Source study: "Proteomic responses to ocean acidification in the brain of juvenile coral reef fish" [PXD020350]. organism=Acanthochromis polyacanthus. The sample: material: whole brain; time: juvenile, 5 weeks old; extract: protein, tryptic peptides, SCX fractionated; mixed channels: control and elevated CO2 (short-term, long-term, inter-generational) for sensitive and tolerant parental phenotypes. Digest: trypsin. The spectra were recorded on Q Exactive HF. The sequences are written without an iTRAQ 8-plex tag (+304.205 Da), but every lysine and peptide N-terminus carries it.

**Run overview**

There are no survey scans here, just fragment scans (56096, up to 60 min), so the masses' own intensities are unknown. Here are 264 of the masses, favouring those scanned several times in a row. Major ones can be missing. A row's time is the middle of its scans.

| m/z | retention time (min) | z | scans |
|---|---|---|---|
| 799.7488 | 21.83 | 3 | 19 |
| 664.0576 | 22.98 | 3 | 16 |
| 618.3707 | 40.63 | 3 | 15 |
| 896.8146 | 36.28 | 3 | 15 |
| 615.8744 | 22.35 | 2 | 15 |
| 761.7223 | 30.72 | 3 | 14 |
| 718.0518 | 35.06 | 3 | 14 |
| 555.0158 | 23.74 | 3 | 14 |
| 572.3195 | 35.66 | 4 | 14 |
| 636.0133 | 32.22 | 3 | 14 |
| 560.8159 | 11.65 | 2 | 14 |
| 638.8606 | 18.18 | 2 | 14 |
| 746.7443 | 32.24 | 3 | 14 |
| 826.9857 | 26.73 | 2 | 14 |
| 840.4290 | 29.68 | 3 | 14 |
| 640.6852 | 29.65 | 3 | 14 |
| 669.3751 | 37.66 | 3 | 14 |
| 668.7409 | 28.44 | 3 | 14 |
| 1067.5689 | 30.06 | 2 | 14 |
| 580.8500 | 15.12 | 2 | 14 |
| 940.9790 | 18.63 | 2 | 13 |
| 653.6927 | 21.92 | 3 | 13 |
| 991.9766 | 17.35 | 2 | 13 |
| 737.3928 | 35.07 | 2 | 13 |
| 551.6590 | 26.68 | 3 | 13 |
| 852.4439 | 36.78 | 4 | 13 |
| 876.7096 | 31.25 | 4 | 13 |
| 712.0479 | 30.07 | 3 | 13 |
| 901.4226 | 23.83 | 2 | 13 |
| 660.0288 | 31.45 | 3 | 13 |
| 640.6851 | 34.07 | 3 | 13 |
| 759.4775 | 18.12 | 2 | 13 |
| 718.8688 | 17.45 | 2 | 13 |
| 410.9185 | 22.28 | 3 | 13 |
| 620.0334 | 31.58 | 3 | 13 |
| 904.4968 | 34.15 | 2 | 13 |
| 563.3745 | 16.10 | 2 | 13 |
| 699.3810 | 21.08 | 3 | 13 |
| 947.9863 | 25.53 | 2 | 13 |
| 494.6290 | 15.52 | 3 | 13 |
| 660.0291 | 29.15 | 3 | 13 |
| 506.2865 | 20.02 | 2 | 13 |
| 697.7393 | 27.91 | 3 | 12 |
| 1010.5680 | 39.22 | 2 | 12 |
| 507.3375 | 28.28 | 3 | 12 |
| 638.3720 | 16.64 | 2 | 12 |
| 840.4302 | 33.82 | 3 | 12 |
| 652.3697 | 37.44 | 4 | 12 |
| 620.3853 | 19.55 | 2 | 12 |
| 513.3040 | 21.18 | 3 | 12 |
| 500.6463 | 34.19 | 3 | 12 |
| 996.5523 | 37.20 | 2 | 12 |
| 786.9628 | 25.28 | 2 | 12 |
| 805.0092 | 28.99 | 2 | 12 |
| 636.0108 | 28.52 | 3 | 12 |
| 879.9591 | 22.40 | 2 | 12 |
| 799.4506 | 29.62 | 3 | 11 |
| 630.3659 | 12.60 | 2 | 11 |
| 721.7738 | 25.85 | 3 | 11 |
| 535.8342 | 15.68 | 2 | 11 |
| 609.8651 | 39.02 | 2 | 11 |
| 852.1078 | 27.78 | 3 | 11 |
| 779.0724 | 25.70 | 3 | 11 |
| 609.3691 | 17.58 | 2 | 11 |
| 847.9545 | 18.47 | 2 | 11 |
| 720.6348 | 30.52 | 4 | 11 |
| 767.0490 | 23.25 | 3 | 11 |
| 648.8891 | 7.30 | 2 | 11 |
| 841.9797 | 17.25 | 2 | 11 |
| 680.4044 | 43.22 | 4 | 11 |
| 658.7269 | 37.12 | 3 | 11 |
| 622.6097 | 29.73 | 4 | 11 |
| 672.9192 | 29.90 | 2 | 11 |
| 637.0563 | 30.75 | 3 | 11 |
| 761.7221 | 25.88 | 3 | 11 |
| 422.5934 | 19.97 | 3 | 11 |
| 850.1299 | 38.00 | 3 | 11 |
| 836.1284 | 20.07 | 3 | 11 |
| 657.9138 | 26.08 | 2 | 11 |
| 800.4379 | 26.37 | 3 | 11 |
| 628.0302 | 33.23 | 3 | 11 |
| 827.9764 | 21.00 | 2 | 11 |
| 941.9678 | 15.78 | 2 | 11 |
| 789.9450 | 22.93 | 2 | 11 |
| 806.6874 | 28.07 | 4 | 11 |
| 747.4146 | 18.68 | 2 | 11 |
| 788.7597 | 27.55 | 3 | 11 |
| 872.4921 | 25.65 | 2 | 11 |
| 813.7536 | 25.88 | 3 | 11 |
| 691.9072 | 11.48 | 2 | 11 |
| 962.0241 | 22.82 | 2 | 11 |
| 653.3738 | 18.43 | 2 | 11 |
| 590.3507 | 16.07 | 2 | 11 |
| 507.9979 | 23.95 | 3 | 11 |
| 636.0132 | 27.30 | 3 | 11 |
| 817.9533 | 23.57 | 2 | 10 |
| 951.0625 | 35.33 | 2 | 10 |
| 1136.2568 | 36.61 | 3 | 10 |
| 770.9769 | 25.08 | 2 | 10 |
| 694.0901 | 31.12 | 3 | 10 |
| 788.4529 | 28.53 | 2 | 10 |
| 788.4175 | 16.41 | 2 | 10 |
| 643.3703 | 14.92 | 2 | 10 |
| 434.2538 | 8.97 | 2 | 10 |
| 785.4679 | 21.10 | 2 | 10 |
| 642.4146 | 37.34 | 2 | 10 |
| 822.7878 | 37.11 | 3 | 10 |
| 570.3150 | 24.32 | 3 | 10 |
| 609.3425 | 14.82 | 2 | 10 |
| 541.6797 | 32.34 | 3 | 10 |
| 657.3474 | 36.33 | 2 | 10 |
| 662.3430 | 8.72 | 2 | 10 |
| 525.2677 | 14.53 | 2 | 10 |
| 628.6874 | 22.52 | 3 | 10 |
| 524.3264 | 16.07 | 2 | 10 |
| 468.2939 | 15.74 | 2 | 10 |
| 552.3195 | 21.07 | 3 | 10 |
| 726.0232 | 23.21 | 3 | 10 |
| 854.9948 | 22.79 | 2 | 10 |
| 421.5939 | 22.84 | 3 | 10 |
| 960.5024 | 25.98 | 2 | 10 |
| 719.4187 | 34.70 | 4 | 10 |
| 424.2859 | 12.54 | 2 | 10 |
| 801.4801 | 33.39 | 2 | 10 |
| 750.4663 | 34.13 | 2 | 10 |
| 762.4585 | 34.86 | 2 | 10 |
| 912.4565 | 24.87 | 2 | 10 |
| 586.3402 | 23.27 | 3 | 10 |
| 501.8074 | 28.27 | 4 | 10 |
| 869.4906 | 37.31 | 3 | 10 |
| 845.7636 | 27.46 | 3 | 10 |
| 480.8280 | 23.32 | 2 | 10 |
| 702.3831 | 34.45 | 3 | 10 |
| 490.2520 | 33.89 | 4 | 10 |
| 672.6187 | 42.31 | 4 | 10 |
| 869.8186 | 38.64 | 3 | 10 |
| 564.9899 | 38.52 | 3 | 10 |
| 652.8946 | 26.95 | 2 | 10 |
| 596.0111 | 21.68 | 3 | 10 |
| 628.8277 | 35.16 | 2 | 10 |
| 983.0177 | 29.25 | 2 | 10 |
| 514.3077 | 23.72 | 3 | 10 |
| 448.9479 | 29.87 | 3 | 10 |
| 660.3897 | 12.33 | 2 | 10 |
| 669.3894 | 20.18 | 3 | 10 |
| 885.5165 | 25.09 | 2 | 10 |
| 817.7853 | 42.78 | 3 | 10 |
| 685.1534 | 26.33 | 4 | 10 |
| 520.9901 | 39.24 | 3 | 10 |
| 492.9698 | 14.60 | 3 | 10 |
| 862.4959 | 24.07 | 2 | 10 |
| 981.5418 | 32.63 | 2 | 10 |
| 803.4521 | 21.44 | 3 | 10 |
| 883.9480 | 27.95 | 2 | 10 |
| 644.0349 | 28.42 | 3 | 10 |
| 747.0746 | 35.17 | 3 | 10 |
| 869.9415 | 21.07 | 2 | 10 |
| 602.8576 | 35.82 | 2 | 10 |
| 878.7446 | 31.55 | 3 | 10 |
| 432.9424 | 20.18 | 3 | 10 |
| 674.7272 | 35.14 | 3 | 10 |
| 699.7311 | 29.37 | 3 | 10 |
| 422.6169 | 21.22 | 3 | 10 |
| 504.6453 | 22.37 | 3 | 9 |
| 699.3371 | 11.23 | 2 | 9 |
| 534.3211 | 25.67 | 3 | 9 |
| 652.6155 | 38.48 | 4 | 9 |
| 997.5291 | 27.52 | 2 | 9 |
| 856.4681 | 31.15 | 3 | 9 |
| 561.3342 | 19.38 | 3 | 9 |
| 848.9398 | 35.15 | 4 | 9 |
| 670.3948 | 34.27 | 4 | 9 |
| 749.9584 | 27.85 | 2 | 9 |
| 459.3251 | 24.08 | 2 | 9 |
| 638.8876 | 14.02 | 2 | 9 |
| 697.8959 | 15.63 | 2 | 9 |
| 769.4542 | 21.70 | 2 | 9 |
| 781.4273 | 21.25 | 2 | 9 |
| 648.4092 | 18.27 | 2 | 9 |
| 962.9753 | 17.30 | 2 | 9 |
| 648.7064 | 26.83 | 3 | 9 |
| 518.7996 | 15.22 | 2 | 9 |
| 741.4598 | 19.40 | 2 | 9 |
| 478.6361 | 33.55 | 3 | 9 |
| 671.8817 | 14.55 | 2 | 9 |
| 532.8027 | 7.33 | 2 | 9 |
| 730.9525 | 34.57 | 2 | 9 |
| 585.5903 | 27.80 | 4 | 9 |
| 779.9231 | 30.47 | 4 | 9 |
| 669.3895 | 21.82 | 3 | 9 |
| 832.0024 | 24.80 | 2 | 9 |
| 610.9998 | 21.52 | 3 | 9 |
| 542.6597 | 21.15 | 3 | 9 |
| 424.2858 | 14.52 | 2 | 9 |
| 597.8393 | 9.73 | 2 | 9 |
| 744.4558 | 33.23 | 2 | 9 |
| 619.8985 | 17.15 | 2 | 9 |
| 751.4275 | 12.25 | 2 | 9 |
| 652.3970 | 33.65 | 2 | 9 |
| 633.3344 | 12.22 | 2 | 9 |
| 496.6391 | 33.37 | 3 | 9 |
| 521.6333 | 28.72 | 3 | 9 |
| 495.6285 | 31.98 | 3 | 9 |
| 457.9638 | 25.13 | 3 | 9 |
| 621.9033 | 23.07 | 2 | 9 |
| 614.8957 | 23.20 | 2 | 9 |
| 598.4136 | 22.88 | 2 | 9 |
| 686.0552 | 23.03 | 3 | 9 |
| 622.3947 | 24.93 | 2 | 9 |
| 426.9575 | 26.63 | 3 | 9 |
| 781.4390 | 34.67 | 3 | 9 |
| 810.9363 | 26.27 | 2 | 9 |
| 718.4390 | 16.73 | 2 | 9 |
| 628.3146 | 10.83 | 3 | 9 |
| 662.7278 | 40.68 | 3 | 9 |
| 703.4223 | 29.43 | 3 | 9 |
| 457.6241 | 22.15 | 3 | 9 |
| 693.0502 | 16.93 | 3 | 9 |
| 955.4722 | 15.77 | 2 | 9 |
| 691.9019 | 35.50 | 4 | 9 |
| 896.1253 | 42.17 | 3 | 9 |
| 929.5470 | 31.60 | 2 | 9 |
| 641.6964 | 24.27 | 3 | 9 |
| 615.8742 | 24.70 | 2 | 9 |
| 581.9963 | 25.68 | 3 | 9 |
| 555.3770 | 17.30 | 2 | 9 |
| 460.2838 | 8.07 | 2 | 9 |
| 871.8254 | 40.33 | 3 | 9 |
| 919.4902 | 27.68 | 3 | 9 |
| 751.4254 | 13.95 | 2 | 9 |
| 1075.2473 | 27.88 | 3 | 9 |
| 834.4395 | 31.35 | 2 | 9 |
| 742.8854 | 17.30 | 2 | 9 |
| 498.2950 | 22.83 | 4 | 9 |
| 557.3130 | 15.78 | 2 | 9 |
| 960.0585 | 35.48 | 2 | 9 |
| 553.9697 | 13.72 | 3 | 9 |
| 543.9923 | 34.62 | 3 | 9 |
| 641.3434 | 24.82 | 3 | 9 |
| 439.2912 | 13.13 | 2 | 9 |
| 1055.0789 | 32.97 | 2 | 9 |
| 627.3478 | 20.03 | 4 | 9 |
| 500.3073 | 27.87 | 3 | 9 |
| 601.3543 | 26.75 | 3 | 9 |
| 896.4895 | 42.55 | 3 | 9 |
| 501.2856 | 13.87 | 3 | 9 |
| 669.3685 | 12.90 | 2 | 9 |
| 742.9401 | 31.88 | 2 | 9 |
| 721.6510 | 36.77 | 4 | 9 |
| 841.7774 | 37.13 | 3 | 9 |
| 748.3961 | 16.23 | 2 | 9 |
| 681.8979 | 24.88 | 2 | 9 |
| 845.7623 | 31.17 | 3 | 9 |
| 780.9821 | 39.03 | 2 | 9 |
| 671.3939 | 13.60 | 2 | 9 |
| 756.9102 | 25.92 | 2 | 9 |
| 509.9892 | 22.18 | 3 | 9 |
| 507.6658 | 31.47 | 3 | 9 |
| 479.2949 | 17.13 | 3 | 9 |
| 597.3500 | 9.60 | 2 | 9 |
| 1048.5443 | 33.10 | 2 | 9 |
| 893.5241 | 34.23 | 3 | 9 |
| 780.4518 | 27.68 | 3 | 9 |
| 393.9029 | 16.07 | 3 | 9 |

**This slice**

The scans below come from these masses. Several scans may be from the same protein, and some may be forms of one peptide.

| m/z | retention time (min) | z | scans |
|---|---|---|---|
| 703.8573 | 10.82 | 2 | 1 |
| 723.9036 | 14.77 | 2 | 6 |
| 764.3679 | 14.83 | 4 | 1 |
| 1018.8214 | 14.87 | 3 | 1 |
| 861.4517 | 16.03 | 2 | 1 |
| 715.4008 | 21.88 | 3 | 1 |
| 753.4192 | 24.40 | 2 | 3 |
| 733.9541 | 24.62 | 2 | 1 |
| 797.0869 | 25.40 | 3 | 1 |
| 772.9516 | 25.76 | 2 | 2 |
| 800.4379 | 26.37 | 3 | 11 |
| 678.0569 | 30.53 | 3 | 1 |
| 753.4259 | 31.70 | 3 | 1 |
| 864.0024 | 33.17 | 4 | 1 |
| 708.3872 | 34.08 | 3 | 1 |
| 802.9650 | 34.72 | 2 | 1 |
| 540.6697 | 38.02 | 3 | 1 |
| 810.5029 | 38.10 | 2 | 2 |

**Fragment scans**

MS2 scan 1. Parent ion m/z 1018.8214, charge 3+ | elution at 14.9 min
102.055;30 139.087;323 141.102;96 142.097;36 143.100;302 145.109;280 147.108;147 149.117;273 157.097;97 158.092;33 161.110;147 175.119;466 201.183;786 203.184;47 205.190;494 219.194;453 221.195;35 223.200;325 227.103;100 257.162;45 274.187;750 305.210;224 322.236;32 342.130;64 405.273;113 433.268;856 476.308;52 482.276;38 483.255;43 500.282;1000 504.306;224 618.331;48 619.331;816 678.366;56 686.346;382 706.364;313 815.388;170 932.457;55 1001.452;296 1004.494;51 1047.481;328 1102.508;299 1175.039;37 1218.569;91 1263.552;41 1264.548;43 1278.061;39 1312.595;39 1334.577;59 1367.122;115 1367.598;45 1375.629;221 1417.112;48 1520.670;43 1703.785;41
Peptide: QADSPEDSEAGEKTGEEGEPEVR
Reliability: 99%
Fragment ions: {"102.055": "Imm-E", "158.092": "y1-NH3", "175.119": "y1", "227.103": "int. PE", "257.162": "y2-NH3", "274.187": "y2", "305.210": "cleaved tag", "342.130": "int. PED", "405.273": "a1", "433.268": "b1", "476.308": "a2", "482.276": "y4-H2O", "483.255": "y4-NH3", "500.282": "y4", "504.306": "b2", "619.331": "b3", "678.366": "a4", "686.346": "y6", "706.364": "b4", "815.388": "y7", "932.457": "b6", "1001.452": "y9", "1004.494": "y16++", "1047.481": "b7", "1102.508": "y10", "1175.039": "y19++", "1218.569": "y20++", "1263.552": "b9", "1264.548": "b9 iso1", "1334.577": "b10", "1520.670": "b12"}

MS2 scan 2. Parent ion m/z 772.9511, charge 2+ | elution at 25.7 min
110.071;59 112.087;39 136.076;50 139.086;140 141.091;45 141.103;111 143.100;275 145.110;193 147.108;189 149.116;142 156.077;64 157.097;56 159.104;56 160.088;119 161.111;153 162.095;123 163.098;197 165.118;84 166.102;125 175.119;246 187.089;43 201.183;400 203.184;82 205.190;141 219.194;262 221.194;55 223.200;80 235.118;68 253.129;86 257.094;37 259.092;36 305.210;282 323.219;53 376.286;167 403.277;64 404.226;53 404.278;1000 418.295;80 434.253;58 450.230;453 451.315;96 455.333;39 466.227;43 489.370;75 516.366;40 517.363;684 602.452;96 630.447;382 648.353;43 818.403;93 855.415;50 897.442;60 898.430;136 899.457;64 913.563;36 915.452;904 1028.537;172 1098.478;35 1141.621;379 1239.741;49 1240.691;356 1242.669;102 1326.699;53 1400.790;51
Peptide: VLLPPVGDSSTR
Reliability: 99%
Fragment ions: {"112.087": "Imm-R-NH3", "157.097": "int. VG", "175.119": "y1", "305.210": "cleaved tag", "376.286": "a1", "404.278": "b1", "450.230": "y4", "466.227": "int. PPVGD", "489.370": "a2", "517.363": "b2", "602.452": "a3", "630.447": "b3", "818.403": "y8", "897.442": "y9-H2O", "898.430": "y9-NH3", "915.452": "y9", "1028.537": "y10", "1141.621": "y11"}

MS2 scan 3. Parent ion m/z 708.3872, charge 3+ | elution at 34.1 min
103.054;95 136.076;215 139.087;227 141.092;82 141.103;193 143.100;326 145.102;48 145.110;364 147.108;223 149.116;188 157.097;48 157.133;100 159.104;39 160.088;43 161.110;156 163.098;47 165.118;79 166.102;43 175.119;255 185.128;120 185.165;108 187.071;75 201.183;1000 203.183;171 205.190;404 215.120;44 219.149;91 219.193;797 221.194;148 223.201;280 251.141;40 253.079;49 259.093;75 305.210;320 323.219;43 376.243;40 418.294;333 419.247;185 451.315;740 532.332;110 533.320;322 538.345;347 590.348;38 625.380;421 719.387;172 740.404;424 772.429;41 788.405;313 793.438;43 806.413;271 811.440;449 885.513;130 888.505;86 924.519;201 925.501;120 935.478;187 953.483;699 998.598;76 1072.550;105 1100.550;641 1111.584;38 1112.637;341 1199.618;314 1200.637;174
Peptide: IDGESFFVIADSSK
Reliability: 99%
Fragment ions: {"157.133": "int. IA-CO", "185.128": "int. IA", "187.071": "int. GE", "305.210": "cleaved tag", "418.294": "b1", "451.315": "y1", "533.320": "b2", "538.345": "y2", "625.380": "y3", "719.387": "b4", "740.404": "y4", "788.405": "b5-H2O", "793.438": "y5-H2O", "806.413": "b5", "811.440": "y5", "924.519": "y6", "935.478": "b6-H2O", "953.483": "b6", "1072.550": "a7", "1100.550": "b7", "1199.618": "b8"}

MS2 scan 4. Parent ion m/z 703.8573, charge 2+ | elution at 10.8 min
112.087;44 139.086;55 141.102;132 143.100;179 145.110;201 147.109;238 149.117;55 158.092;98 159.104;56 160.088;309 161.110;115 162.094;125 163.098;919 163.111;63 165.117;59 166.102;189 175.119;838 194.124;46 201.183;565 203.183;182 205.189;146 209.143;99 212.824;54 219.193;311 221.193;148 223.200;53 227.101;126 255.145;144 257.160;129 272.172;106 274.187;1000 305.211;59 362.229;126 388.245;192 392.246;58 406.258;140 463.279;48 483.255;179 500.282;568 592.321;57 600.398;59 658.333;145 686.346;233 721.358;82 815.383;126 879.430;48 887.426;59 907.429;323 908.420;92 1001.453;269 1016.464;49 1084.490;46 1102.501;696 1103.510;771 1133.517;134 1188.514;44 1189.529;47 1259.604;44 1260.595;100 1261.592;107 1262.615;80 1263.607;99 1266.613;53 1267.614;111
Compared with scan 1, the neutral mass is about 1647.74 Da lighter. The peaks in common include scan 1's y1, y2, y4, y6, y7 and y9.
Peptide: TGEEGEPEVR
Reliability: 99%
Fragment ions: {"112.087": "Imm-R-NH3", "158.092": "y1-NH3", "175.119": "y1", "257.160": "y2-NH3", "274.187": "y2", "305.211": "cleaved tag", "406.258": "b1", "463.279": "b2", "483.255": "y4-NH3", "500.282": "y4", "592.321": "b3", "686.346": "y6", "721.358": "b4", "815.383": "y7", "879.430": "a6", "907.429": "b6", "1001.453": "y9", "1133.517": "b8"}

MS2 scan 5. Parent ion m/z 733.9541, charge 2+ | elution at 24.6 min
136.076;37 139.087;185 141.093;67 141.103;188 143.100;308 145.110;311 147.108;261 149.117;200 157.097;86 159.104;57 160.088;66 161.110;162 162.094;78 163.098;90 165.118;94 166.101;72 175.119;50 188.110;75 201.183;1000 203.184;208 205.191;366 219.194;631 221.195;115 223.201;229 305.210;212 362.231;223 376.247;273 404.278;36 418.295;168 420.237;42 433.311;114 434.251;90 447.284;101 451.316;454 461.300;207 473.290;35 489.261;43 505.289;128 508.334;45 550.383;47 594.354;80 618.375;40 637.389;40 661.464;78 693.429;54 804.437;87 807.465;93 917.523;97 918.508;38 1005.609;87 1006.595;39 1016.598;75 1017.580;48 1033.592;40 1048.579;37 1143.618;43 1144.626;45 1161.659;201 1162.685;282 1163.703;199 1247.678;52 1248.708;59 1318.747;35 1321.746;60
Peptide: AELDALVK
Reliability: 90%
Fragment ions: {"305.210": "cleaved tag", "376.247": "b1", "451.316": "y1", "505.289": "b2", "550.383": "y2", "618.375": "b3", "804.437": "b5", "917.523": "b6", "1016.598": "b7"}

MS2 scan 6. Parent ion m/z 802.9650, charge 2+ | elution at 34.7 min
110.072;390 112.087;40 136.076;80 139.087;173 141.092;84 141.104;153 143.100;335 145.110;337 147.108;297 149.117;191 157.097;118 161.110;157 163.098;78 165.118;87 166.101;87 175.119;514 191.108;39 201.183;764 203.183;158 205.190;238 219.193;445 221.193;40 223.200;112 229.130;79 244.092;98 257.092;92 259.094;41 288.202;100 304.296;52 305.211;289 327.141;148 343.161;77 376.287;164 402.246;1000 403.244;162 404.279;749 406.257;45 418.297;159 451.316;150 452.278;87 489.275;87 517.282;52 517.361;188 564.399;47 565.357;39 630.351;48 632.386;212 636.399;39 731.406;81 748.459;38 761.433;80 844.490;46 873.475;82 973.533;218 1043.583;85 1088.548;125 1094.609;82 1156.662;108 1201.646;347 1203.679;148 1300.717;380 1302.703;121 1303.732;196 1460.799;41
Peptide: VLDELTLDGVAR
Reliability: 90%
Fragment ions: {"112.087": "Imm-R-NH3", "175.119": "y1", "229.130": "y2-NH3", "305.211": "cleaved tag", "343.161": "int. DGVA", "376.287": "a1", "402.246": "y4", "404.279": "b1", "517.282": "y5", "517.361": "b2", "630.351": "y6", "632.386": "b3", "731.406": "y7", "761.433": "b4", "844.490": "y8", "973.533": "y9", "1088.548": "y10", "1201.646": "y11", "1203.679": "b8"}

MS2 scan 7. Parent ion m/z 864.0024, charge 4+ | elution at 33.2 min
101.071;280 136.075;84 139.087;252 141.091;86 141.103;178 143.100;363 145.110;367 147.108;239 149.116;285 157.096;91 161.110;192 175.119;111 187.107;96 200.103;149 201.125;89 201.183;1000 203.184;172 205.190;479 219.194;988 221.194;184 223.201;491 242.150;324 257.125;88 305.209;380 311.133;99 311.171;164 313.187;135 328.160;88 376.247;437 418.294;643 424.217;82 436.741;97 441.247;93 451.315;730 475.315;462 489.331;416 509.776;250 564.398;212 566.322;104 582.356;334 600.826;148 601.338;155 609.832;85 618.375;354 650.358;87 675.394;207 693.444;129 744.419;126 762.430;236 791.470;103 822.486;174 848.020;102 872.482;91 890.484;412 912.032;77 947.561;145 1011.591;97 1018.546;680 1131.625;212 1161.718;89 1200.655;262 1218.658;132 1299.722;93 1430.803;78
Peptide: LAEGSQQISVLQAQLQAQKEELK with an M+1 precursor
Reliability: 98%
Fragment ions: {"101.071": "Imm-Q", "305.209": "cleaved tag", "313.187": "int. LQA", "328.160": "int. QAQ", "418.294": "b1", "451.315": "y1", "489.331": "b2", "564.398": "y2", "618.375": "b3", "675.394": "b4", "693.444": "y3", "744.419": "b5-H2O", "762.430": "b5", "791.470": "y8++", "822.486": "y4", "848.020": "y9++", "872.482": "b6-H2O", "890.484": "b6", "912.032": "y10++", "947.561": "y11++", "1011.591": "y12++", "1018.546": "b7", "1131.625": "b8", "1200.655": "b9-H2O", "1218.658": "b9", "1299.722": "b10-H2O", "1430.803": "b11"}

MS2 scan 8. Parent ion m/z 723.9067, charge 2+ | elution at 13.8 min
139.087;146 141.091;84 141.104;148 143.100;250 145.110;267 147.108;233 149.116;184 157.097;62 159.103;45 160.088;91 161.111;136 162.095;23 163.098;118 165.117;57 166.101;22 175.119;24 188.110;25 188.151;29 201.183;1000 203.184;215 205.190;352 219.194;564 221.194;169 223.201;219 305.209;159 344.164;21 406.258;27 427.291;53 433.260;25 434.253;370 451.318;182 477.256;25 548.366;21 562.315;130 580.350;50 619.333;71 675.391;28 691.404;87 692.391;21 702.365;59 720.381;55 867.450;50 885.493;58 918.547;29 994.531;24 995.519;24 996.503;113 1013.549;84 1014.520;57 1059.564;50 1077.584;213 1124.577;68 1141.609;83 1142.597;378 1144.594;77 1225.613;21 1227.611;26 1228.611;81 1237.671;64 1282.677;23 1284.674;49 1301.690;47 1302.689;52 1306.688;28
Peptide: EQGTFEK
Reliability: 99%
Fragment ions: {"305.209": "cleaved tag", "406.258": "a1", "434.253": "b1", "451.318": "y1", "562.315": "b2", "580.350": "y2", "619.333": "b3", "702.365": "b4-H2O", "720.381": "b4", "867.450": "b5", "885.493": "y5", "996.503": "b6", "1013.549": "y6"}

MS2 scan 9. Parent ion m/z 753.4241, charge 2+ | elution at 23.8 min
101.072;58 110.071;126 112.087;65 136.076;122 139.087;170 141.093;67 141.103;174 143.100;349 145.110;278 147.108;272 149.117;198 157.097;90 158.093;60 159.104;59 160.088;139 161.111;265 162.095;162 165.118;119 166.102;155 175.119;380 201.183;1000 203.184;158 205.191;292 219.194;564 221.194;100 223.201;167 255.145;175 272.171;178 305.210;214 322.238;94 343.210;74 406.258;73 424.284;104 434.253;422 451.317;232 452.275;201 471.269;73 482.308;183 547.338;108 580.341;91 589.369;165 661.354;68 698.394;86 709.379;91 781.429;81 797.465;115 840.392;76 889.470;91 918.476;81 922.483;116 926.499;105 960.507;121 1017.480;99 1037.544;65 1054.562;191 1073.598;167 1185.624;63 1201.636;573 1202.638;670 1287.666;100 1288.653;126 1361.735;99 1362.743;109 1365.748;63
Peptide: FQEVNIQAPR
Reliability: 99%
Fragment ions: {"101.072": "Imm-Q", "112.087": "Imm-R-NH3", "158.093": "y1-NH3", "175.119": "y1", "255.145": "y2-NH3", "272.171": "y2", "305.210": "cleaved tag", "343.210": "y3", "424.284": "a1", "452.275": "b1", "471.269": "y4", "580.341": "b2", "698.394": "y6", "709.379": "b3", "797.465": "y7", "922.483": "b5", "926.499": "y8", "1037.544": "y9-NH3", "1054.562": "y9"}

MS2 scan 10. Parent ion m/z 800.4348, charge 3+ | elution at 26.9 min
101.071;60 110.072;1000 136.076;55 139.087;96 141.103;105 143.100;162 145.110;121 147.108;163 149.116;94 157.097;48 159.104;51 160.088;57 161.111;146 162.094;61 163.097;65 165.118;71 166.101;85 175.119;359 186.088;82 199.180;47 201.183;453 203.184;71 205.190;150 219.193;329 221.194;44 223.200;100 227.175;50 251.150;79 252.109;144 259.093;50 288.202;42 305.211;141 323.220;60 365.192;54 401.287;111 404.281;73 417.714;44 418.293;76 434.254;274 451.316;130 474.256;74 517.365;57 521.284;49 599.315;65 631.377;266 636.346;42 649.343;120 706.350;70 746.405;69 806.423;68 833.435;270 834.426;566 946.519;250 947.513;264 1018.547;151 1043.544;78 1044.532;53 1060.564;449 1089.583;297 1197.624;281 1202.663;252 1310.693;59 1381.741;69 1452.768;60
Peptide: ESQGQIAALHNLSDTELIR
Reliability: 99%
Fragment ions: {"101.071": "Imm-Q", "110.072": "Imm-H", "175.119": "y1", "186.088": "int. QG", "199.180": "int. LI-CO", "227.175": "int. LI", "251.150": "int. LH", "252.109": "int. HN", "288.202": "y2", "305.211": "cleaved tag", "365.192": "y6-NH3++", "401.287": "y3", "434.254": "b1", "521.284": "b2", "599.315": "y10++", "631.377": "y5", "649.343": "b3", "746.405": "y6", "833.435": "y7", "834.426": "b5", "946.519": "y8", "947.513": "b6", "1018.547": "b7", "1043.544": "y9-NH3", "1060.564": "y9", "1089.583": "b8", "1197.624": "y10", "1202.663": "b9", "1310.693": "y11", "1381.741": "y12", "1452.768": "y13"}

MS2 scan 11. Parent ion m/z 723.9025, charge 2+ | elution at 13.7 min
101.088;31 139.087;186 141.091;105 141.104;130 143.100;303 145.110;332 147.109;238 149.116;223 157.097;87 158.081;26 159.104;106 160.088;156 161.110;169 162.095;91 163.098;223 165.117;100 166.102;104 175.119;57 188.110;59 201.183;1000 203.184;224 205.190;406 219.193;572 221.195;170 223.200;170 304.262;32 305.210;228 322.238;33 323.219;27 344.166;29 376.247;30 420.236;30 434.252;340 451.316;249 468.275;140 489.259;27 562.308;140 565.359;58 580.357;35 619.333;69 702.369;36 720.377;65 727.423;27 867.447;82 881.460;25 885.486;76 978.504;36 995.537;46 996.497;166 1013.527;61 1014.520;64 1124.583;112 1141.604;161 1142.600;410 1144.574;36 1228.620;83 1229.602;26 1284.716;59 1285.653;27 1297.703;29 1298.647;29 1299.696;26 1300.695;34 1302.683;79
Same precursor as scan 8 and at about the same time. Recurring here: that scan's b2, b3, b4, b5, b6, y1, y2 and y5.
Peptide: EQGTFEK
Reliability: 99%
Fragment ions: {"305.210": "cleaved tag", "434.252": "b1", "451.316": "y1", "562.308": "b2", "580.357": "y2", "619.333": "b3", "702.369": "b4-H2O", "720.377": "b4", "727.423": "y3", "867.447": "b5", "885.486": "y5", "995.537": "y6-H2O", "996.497": "b6"}

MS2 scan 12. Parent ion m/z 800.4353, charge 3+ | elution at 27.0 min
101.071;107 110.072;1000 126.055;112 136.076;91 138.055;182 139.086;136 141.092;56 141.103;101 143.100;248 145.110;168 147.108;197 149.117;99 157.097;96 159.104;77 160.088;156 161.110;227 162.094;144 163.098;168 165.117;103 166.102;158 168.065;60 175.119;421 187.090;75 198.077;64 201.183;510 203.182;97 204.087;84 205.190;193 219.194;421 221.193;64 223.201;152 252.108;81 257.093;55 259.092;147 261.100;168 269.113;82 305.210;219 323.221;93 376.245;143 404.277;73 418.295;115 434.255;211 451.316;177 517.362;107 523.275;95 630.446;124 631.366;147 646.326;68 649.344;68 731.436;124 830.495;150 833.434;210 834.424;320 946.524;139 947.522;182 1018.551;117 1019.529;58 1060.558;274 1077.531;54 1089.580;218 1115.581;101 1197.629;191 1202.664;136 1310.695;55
Same precursor as scan 10 and at about the same time. Recurring here: scan 10's b9, y1, y5, y7, y8, y9, y10 and y11.
Peptide: ESQGQIAALHNLSDTELIR
Reliability: 99%
Fragment ions: {"101.071": "Imm-Q", "110.072": "Imm-H", "175.119": "y1", "305.210": "cleaved tag", "434.255": "b1", "631.366": "y5", "649.344": "b3", "833.434": "y7", "834.424": "b5", "946.524": "y8", "947.522": "b6", "1018.551": "b7", "1060.558": "y9", "1089.580": "b8", "1197.629": "y10", "1202.664": "b9", "1310.695": "y11"}

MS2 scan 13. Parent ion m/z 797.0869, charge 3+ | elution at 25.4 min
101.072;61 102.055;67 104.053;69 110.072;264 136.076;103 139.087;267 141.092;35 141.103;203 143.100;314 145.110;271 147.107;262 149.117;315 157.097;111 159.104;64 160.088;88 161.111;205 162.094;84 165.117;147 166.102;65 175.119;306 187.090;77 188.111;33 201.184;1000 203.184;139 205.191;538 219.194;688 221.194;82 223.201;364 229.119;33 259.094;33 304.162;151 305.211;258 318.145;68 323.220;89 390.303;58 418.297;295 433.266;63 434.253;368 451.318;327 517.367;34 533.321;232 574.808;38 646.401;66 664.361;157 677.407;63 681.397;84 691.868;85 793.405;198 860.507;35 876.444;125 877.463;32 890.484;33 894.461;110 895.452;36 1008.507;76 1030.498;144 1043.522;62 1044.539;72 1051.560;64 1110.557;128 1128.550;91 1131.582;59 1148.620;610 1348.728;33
Peptide: EVMETFSIPGEKEER
Reliability: 99%
Fragment ions: {"102.055": "Imm-E", "104.053": "Imm-M", "175.119": "y1", "304.162": "y2", "305.211": "cleaved tag", "434.253": "b1", "533.321": "b2", "574.808": "y7++", "664.361": "b3", "793.405": "b4", "876.444": "b5-H2O", "894.461": "b5", "1051.560": "y6", "1110.557": "b7-H2O", "1128.550": "b7", "1131.582": "y7-NH3", "1148.620": "y7", "1348.728": "y9"}

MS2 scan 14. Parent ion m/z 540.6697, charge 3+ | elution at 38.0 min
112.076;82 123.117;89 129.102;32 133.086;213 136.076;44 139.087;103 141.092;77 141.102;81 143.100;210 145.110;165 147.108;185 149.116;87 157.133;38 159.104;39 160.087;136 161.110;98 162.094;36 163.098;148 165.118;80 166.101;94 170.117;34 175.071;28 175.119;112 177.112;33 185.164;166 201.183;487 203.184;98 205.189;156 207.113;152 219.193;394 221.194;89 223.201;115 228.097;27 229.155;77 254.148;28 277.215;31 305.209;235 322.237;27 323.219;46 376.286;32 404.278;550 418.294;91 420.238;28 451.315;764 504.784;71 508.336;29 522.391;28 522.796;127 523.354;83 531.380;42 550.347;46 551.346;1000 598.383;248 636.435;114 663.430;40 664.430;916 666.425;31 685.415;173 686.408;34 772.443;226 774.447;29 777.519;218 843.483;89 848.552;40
Peptide: VFLLASSFK
Reliability: 99%
Fragment ions: {"175.071": "int. SS", "305.209": "cleaved tag", "376.286": "a1", "404.278": "b1", "451.315": "y1", "523.354": "a2", "551.346": "b2", "598.383": "y2", "636.435": "a3", "664.430": "b3", "685.415": "y3", "772.443": "y4", "777.519": "b4", "843.483": "y5", "848.552": "b5"}

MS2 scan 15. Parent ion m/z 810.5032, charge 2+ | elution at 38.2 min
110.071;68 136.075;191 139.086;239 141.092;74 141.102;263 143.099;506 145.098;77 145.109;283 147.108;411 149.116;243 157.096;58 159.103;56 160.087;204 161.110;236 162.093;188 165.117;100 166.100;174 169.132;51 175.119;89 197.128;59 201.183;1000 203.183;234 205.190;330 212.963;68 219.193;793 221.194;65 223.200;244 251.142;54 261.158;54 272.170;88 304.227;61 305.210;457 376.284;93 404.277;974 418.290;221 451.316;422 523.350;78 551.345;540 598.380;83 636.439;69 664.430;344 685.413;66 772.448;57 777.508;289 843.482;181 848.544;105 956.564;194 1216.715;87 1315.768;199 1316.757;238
The same neutral mass as scan 14, in a different charge state and at about the same time. The peaks in common include that scan's b3, b4, b5, y1, y2, y3, y4 and y5.
Peptide: VFLLASSFK
Reliability: 99%
Fragment ions: {"305.210": "cleaved tag", "376.284": "a1", "404.277": "b1", "451.316": "y1", "523.350": "a2", "551.345": "b2", "598.380": "y2", "636.439": "a3", "664.430": "b3", "685.413": "y3", "772.448": "y4", "777.508": "b4", "843.482": "y5", "848.544": "b5", "956.564": "y6", "1216.715": "y8"}

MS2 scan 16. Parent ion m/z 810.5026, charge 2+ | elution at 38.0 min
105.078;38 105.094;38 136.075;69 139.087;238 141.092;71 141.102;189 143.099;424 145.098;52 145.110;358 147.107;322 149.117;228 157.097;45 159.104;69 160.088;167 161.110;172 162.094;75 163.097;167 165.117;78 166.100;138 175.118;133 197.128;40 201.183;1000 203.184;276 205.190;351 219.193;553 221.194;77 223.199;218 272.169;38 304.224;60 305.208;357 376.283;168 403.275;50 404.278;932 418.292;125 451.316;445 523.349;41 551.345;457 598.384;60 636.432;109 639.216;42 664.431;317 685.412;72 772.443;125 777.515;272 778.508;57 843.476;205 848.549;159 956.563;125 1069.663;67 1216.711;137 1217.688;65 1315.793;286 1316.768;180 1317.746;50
The same precursor as scan 15 and at about the same time. The peaks in common include scan 15's b5, y1, y2, y3, y4, y5, y6 and y8.
Peptide: VFLLASSFK
Reliability: 99%
Fragment ions: {"305.208": "cleaved tag", "376.283": "a1", "404.278": "b1", "451.316": "y1", "523.349": "a2", "551.345": "b2", "598.384": "y2", "636.432": "a3", "664.431": "b3", "685.412": "y3", "772.443": "y4", "777.515": "b4", "843.476": "y5", "848.549": "b5", "956.563": "y6", "1069.663": "y7", "1216.711": "y8"}

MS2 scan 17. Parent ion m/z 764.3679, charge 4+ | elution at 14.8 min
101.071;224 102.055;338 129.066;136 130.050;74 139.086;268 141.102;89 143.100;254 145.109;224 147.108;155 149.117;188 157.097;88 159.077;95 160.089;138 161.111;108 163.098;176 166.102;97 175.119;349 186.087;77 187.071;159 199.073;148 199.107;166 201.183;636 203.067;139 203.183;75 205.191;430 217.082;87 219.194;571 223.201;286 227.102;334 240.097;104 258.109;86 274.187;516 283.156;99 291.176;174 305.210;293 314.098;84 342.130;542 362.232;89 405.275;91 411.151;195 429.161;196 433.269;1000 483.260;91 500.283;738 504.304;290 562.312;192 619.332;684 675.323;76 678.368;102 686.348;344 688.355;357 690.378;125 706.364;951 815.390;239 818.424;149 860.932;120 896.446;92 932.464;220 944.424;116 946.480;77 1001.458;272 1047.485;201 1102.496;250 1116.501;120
Same neutral mass as scan 1, in a different charge state and at about the same time. The peaks in common include scan 1's b7, y1, y2, y4, y6, y7, y9 and y10.
Peptide: QADSPEDSEAGEKTGEEGEPEVR
Reliability: 99%
Fragment ions: {"101.071": "Imm-Q", "102.055": "Imm-E", "129.066": "int. AG", "159.077": "int. TG", "175.119": "y1", "187.071": "int. AD", "199.073": "int. SE-H2O", "199.107": "int. PE-CO", "203.067": "int. DS", "217.082": "int. SE", "227.102": "int. PE", "240.097": "int. EAG-H2O", "258.109": "int. EAG", "274.187": "y2", "305.210": "cleaved tag", "342.130": "int. PED", "405.275": "a1", "429.161": "int. DSPE", "433.269": "b1", "483.260": "y4-NH3", "500.283": "y4", "504.304": "b2", "619.332": "b3", "678.368": "a4", "686.348": "y6", "688.355": "b4-H2O", "706.364": "b4", "815.390": "y7", "860.932": "y13++", "896.446": "y14++", "932.464": "b6", "944.424": "y8", "1001.458": "y9", "1047.485": "b7", "1102.496": "y10", "1116.501": "b8-H2O"}

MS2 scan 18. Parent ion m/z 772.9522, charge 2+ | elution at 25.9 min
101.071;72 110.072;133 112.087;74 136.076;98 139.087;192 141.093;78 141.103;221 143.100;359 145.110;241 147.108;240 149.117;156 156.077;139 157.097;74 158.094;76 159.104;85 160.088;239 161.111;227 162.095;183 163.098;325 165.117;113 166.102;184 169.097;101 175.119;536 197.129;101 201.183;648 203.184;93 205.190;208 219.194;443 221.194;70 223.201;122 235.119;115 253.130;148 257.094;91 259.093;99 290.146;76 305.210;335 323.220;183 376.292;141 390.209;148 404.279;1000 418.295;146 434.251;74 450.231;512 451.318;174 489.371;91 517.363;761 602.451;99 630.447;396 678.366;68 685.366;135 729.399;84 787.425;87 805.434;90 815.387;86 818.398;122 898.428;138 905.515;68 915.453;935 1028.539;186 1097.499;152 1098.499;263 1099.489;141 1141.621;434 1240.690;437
Same precursor as scan 2 and at about the same time. Shared peaks include that scan's b2, b3, y1, y4, y8, y9, y10 and y11.
Peptide: VLLPPVGDSSTR
Reliability: 99%
Fragment ions: {"112.087": "Imm-R-NH3", "158.094": "y1-NH3", "175.119": "y1", "305.210": "cleaved tag", "404.279": "b1", "450.231": "y4", "489.371": "a2", "517.363": "b2", "602.451": "a3", "630.447": "b3", "818.398": "y8", "898.428": "y9-NH3", "915.453": "y9", "1028.539": "y10", "1141.621": "y11"}

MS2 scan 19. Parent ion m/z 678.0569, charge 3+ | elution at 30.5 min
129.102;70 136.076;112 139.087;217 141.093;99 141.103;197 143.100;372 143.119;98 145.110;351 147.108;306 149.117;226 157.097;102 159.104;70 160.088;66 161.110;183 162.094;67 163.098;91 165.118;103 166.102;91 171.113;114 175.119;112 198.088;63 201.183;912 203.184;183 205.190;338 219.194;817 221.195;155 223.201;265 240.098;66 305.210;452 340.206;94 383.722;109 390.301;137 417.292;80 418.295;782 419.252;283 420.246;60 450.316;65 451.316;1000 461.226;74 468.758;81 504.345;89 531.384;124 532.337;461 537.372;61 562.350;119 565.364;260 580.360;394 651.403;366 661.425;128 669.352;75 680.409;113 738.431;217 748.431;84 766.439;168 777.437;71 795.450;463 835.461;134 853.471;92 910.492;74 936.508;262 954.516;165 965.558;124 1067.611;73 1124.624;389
Peptide: NLFSSTLGLGSAEK
Reliability: 99%
Fragment ions: {"305.210": "cleaved tag", "419.252": "b1", "451.316": "y1", "504.345": "a2", "532.337": "b2", "562.350": "y2-H2O", "580.360": "y2", "651.403": "y3", "738.431": "y4", "748.431": "b4-H2O", "766.439": "b4", "777.437": "y5-H2O", "795.450": "y5", "835.461": "b5-H2O", "853.471": "b5", "936.508": "b6-H2O", "954.516": "b6", "965.558": "y7", "1067.611": "b7", "1124.624": "b8"}

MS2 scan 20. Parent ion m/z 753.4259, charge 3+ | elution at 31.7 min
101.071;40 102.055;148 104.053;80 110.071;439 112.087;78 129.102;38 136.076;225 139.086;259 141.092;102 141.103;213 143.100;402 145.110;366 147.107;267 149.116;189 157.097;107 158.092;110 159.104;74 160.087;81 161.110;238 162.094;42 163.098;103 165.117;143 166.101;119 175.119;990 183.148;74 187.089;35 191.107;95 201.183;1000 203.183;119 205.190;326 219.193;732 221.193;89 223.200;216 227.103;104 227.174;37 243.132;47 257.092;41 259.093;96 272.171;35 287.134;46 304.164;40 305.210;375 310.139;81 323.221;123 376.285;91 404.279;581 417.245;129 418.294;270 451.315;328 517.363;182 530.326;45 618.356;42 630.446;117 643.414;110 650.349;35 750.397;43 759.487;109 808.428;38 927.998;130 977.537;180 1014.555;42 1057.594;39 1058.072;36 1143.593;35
Peptide: VLLEAERENQELLLER
Reliability: 99%
Fragment ions: {"101.071": "Imm-Q", "102.055": "Imm-E", "112.087": "Imm-R-NH3", "158.092": "y1-NH3", "175.119": "y1", "287.134": "y2-NH3", "304.164": "y2", "305.210": "cleaved tag", "376.285": "a1", "404.279": "b1", "417.245": "y3", "517.363": "b2", "530.326": "y4", "630.446": "b3", "643.414": "y5", "650.349": "y10++", "750.397": "y12++", "759.487": "b4", "808.428": "b11++", "927.998": "y15++", "1014.555": "y8", "1143.593": "y9"}

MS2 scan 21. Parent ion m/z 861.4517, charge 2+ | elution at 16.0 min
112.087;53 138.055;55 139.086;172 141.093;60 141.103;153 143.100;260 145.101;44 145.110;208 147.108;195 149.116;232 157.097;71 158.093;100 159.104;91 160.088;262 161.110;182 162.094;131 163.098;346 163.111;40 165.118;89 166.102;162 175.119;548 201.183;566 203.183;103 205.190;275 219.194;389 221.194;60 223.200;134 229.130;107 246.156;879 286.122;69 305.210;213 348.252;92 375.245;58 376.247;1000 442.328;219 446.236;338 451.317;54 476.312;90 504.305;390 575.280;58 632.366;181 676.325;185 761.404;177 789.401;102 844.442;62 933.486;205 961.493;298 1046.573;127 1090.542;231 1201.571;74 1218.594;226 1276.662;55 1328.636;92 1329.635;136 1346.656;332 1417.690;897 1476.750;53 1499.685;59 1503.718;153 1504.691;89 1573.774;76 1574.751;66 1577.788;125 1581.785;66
Peptide: AQQETAITEAEAR
Reliability: 99%
Fragment ions: {"112.087": "Imm-R-NH3", "158.093": "y1-NH3", "175.119": "y1", "229.130": "y2-NH3", "246.156": "y2", "305.210": "cleaved tag", "348.252": "a1", "376.247": "b1", "446.236": "y4", "476.312": "a2", "504.305": "b2", "575.280": "y5", "632.366": "b3", "676.325": "y6", "761.404": "b4", "789.401": "y7", "844.442": "b5-H2O", "933.486": "b6", "961.493": "y9", "1046.573": "b7", "1090.542": "y10", "1201.571": "y11-NH3", "1218.594": "y11", "1276.662": "b9", "1328.636": "y12-H2O", "1329.635": "y12-NH3", "1346.656": "y12", "1476.750": "b11"}

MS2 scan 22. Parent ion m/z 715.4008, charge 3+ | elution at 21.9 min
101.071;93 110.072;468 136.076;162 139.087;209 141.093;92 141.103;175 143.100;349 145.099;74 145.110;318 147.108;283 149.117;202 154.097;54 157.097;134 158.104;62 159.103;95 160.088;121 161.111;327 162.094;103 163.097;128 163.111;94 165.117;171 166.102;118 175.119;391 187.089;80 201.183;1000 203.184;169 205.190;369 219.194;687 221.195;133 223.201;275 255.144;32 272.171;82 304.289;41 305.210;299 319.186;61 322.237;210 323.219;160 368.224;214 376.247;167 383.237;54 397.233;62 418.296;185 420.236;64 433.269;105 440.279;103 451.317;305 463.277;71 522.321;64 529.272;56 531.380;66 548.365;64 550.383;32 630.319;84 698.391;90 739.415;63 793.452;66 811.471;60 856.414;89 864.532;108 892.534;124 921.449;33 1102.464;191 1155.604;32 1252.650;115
Peptide: RGQFVPSQELNIQAPR
Reliability: 90%
Fragment ions: {"101.071": "Imm-Q", "175.119": "y1", "255.144": "y2-NH3", "272.171": "y2", "305.210": "cleaved tag", "397.233": "b4++", "698.391": "y6", "793.452": "b4", "811.471": "y7", "864.532": "a5", "892.534": "b5", "1155.604": "y10", "1252.650": "y11"}

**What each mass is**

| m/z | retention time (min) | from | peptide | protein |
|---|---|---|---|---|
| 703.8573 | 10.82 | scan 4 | TGEEGEPEVR | PBX homeobox interacting protein 1 (A0A3Q1GNP3) |
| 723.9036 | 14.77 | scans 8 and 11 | EQGTFEK | PBX homeobox interacting protein 1 (A0A3Q1GNP3) |
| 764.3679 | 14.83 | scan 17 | QADSPEDSEAGEKTGEEGEPEVR | PBX homeobox interacting protein 1 (A0A3Q1GNP3) |
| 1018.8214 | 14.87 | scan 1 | QADSPEDSEAGEKTGEEGEPEVR | PBX homeobox interacting protein 1 (A0A3Q1GNP3) |
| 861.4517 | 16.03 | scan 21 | AQQETAITEAEAR | Tripartite motif containing 65 (A0A3Q1GN67) |
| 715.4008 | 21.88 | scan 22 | RGQFVPSQELNIQAPR | Leucine-rich glioma-inactivated protein 1 (A0A3Q1FD13) |
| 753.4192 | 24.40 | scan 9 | FQEVNIQAPR | a variant or close relative of Leucine-rich glioma-inactivated protein 1 (A0A3Q1FD13) |
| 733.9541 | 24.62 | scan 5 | AELDALVK | NAD-dependent protein deacetylase (A0A3Q1ELQ0) |
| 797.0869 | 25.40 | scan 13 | EVMETFSIPGEKEER | PBX homeobox interacting protein 1 (A0A3Q1GNP3) |
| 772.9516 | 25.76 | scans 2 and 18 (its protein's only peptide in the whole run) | VLLPPVGDSSTR | Si:dkey-10o6.2 (A0A3Q1EZY7) (rests on one peptide) |
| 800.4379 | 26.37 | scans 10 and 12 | ESQGQIAALHNLSDTELIR | Tripartite motif containing 65 (A0A3Q1GN67) |
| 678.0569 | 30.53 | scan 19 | NLFSSTLGLGSAEK | NAD-dependent protein deacetylase (A0A3Q1ELQ0) |
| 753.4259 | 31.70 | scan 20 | VLLEAERENQELLLER | Tripartite motif containing 65 (A0A3Q1GN67) |
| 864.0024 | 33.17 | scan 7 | LAEGSQQISVLQAQLQAQKEELK with an M+1 precursor | PBX homeobox interacting protein 1 (A0A3Q1GNP3) |
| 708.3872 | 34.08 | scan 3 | IDGESFFVIADSSK | Leucine-rich glioma-inactivated protein 1 (A0A3Q1FD13) |
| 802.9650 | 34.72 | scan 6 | VLDELTLDGVAR | NAD-dependent protein deacetylase (A0A3Q1ELQ0) |
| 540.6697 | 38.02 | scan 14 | VFLLASSFK | Leucine-rich glioma-inactivated protein 1 (A0A3Q1FD13) |
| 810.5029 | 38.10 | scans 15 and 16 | VFLLASSFK | Leucine-rich glioma-inactivated protein 1 (A0A3Q1FD13) |

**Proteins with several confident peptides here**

- Scans 1, 4, 7, 8, 11, 13 and 17: 5 peptides of PBX homeobox interacting protein 1 (A0A3Q1GNP3). These scans cover residues 189-211, 316-338, 434-440 and 790-804 of its 818 residues.
- Scans 3, 9, 14, 15, 16 and 22: 4 peptides of Leucine-rich glioma-inactivated protein 1 (A0A3Q1FD13) or of its close relatives.
- Scans 5, 6 and 19: 3 peptides of NAD-dependent protein deacetylase (A0A3Q1ELQ0). These scans cover residues 38-63 and 332-339 of its 377 residues.
- Scans 10, 12, 20 and 21: 3 peptides of Tripartite motif containing 65 (A0A3Q1GN67). These scans cover residues 150-165, 226-238 and 251-269 of its 530 residues.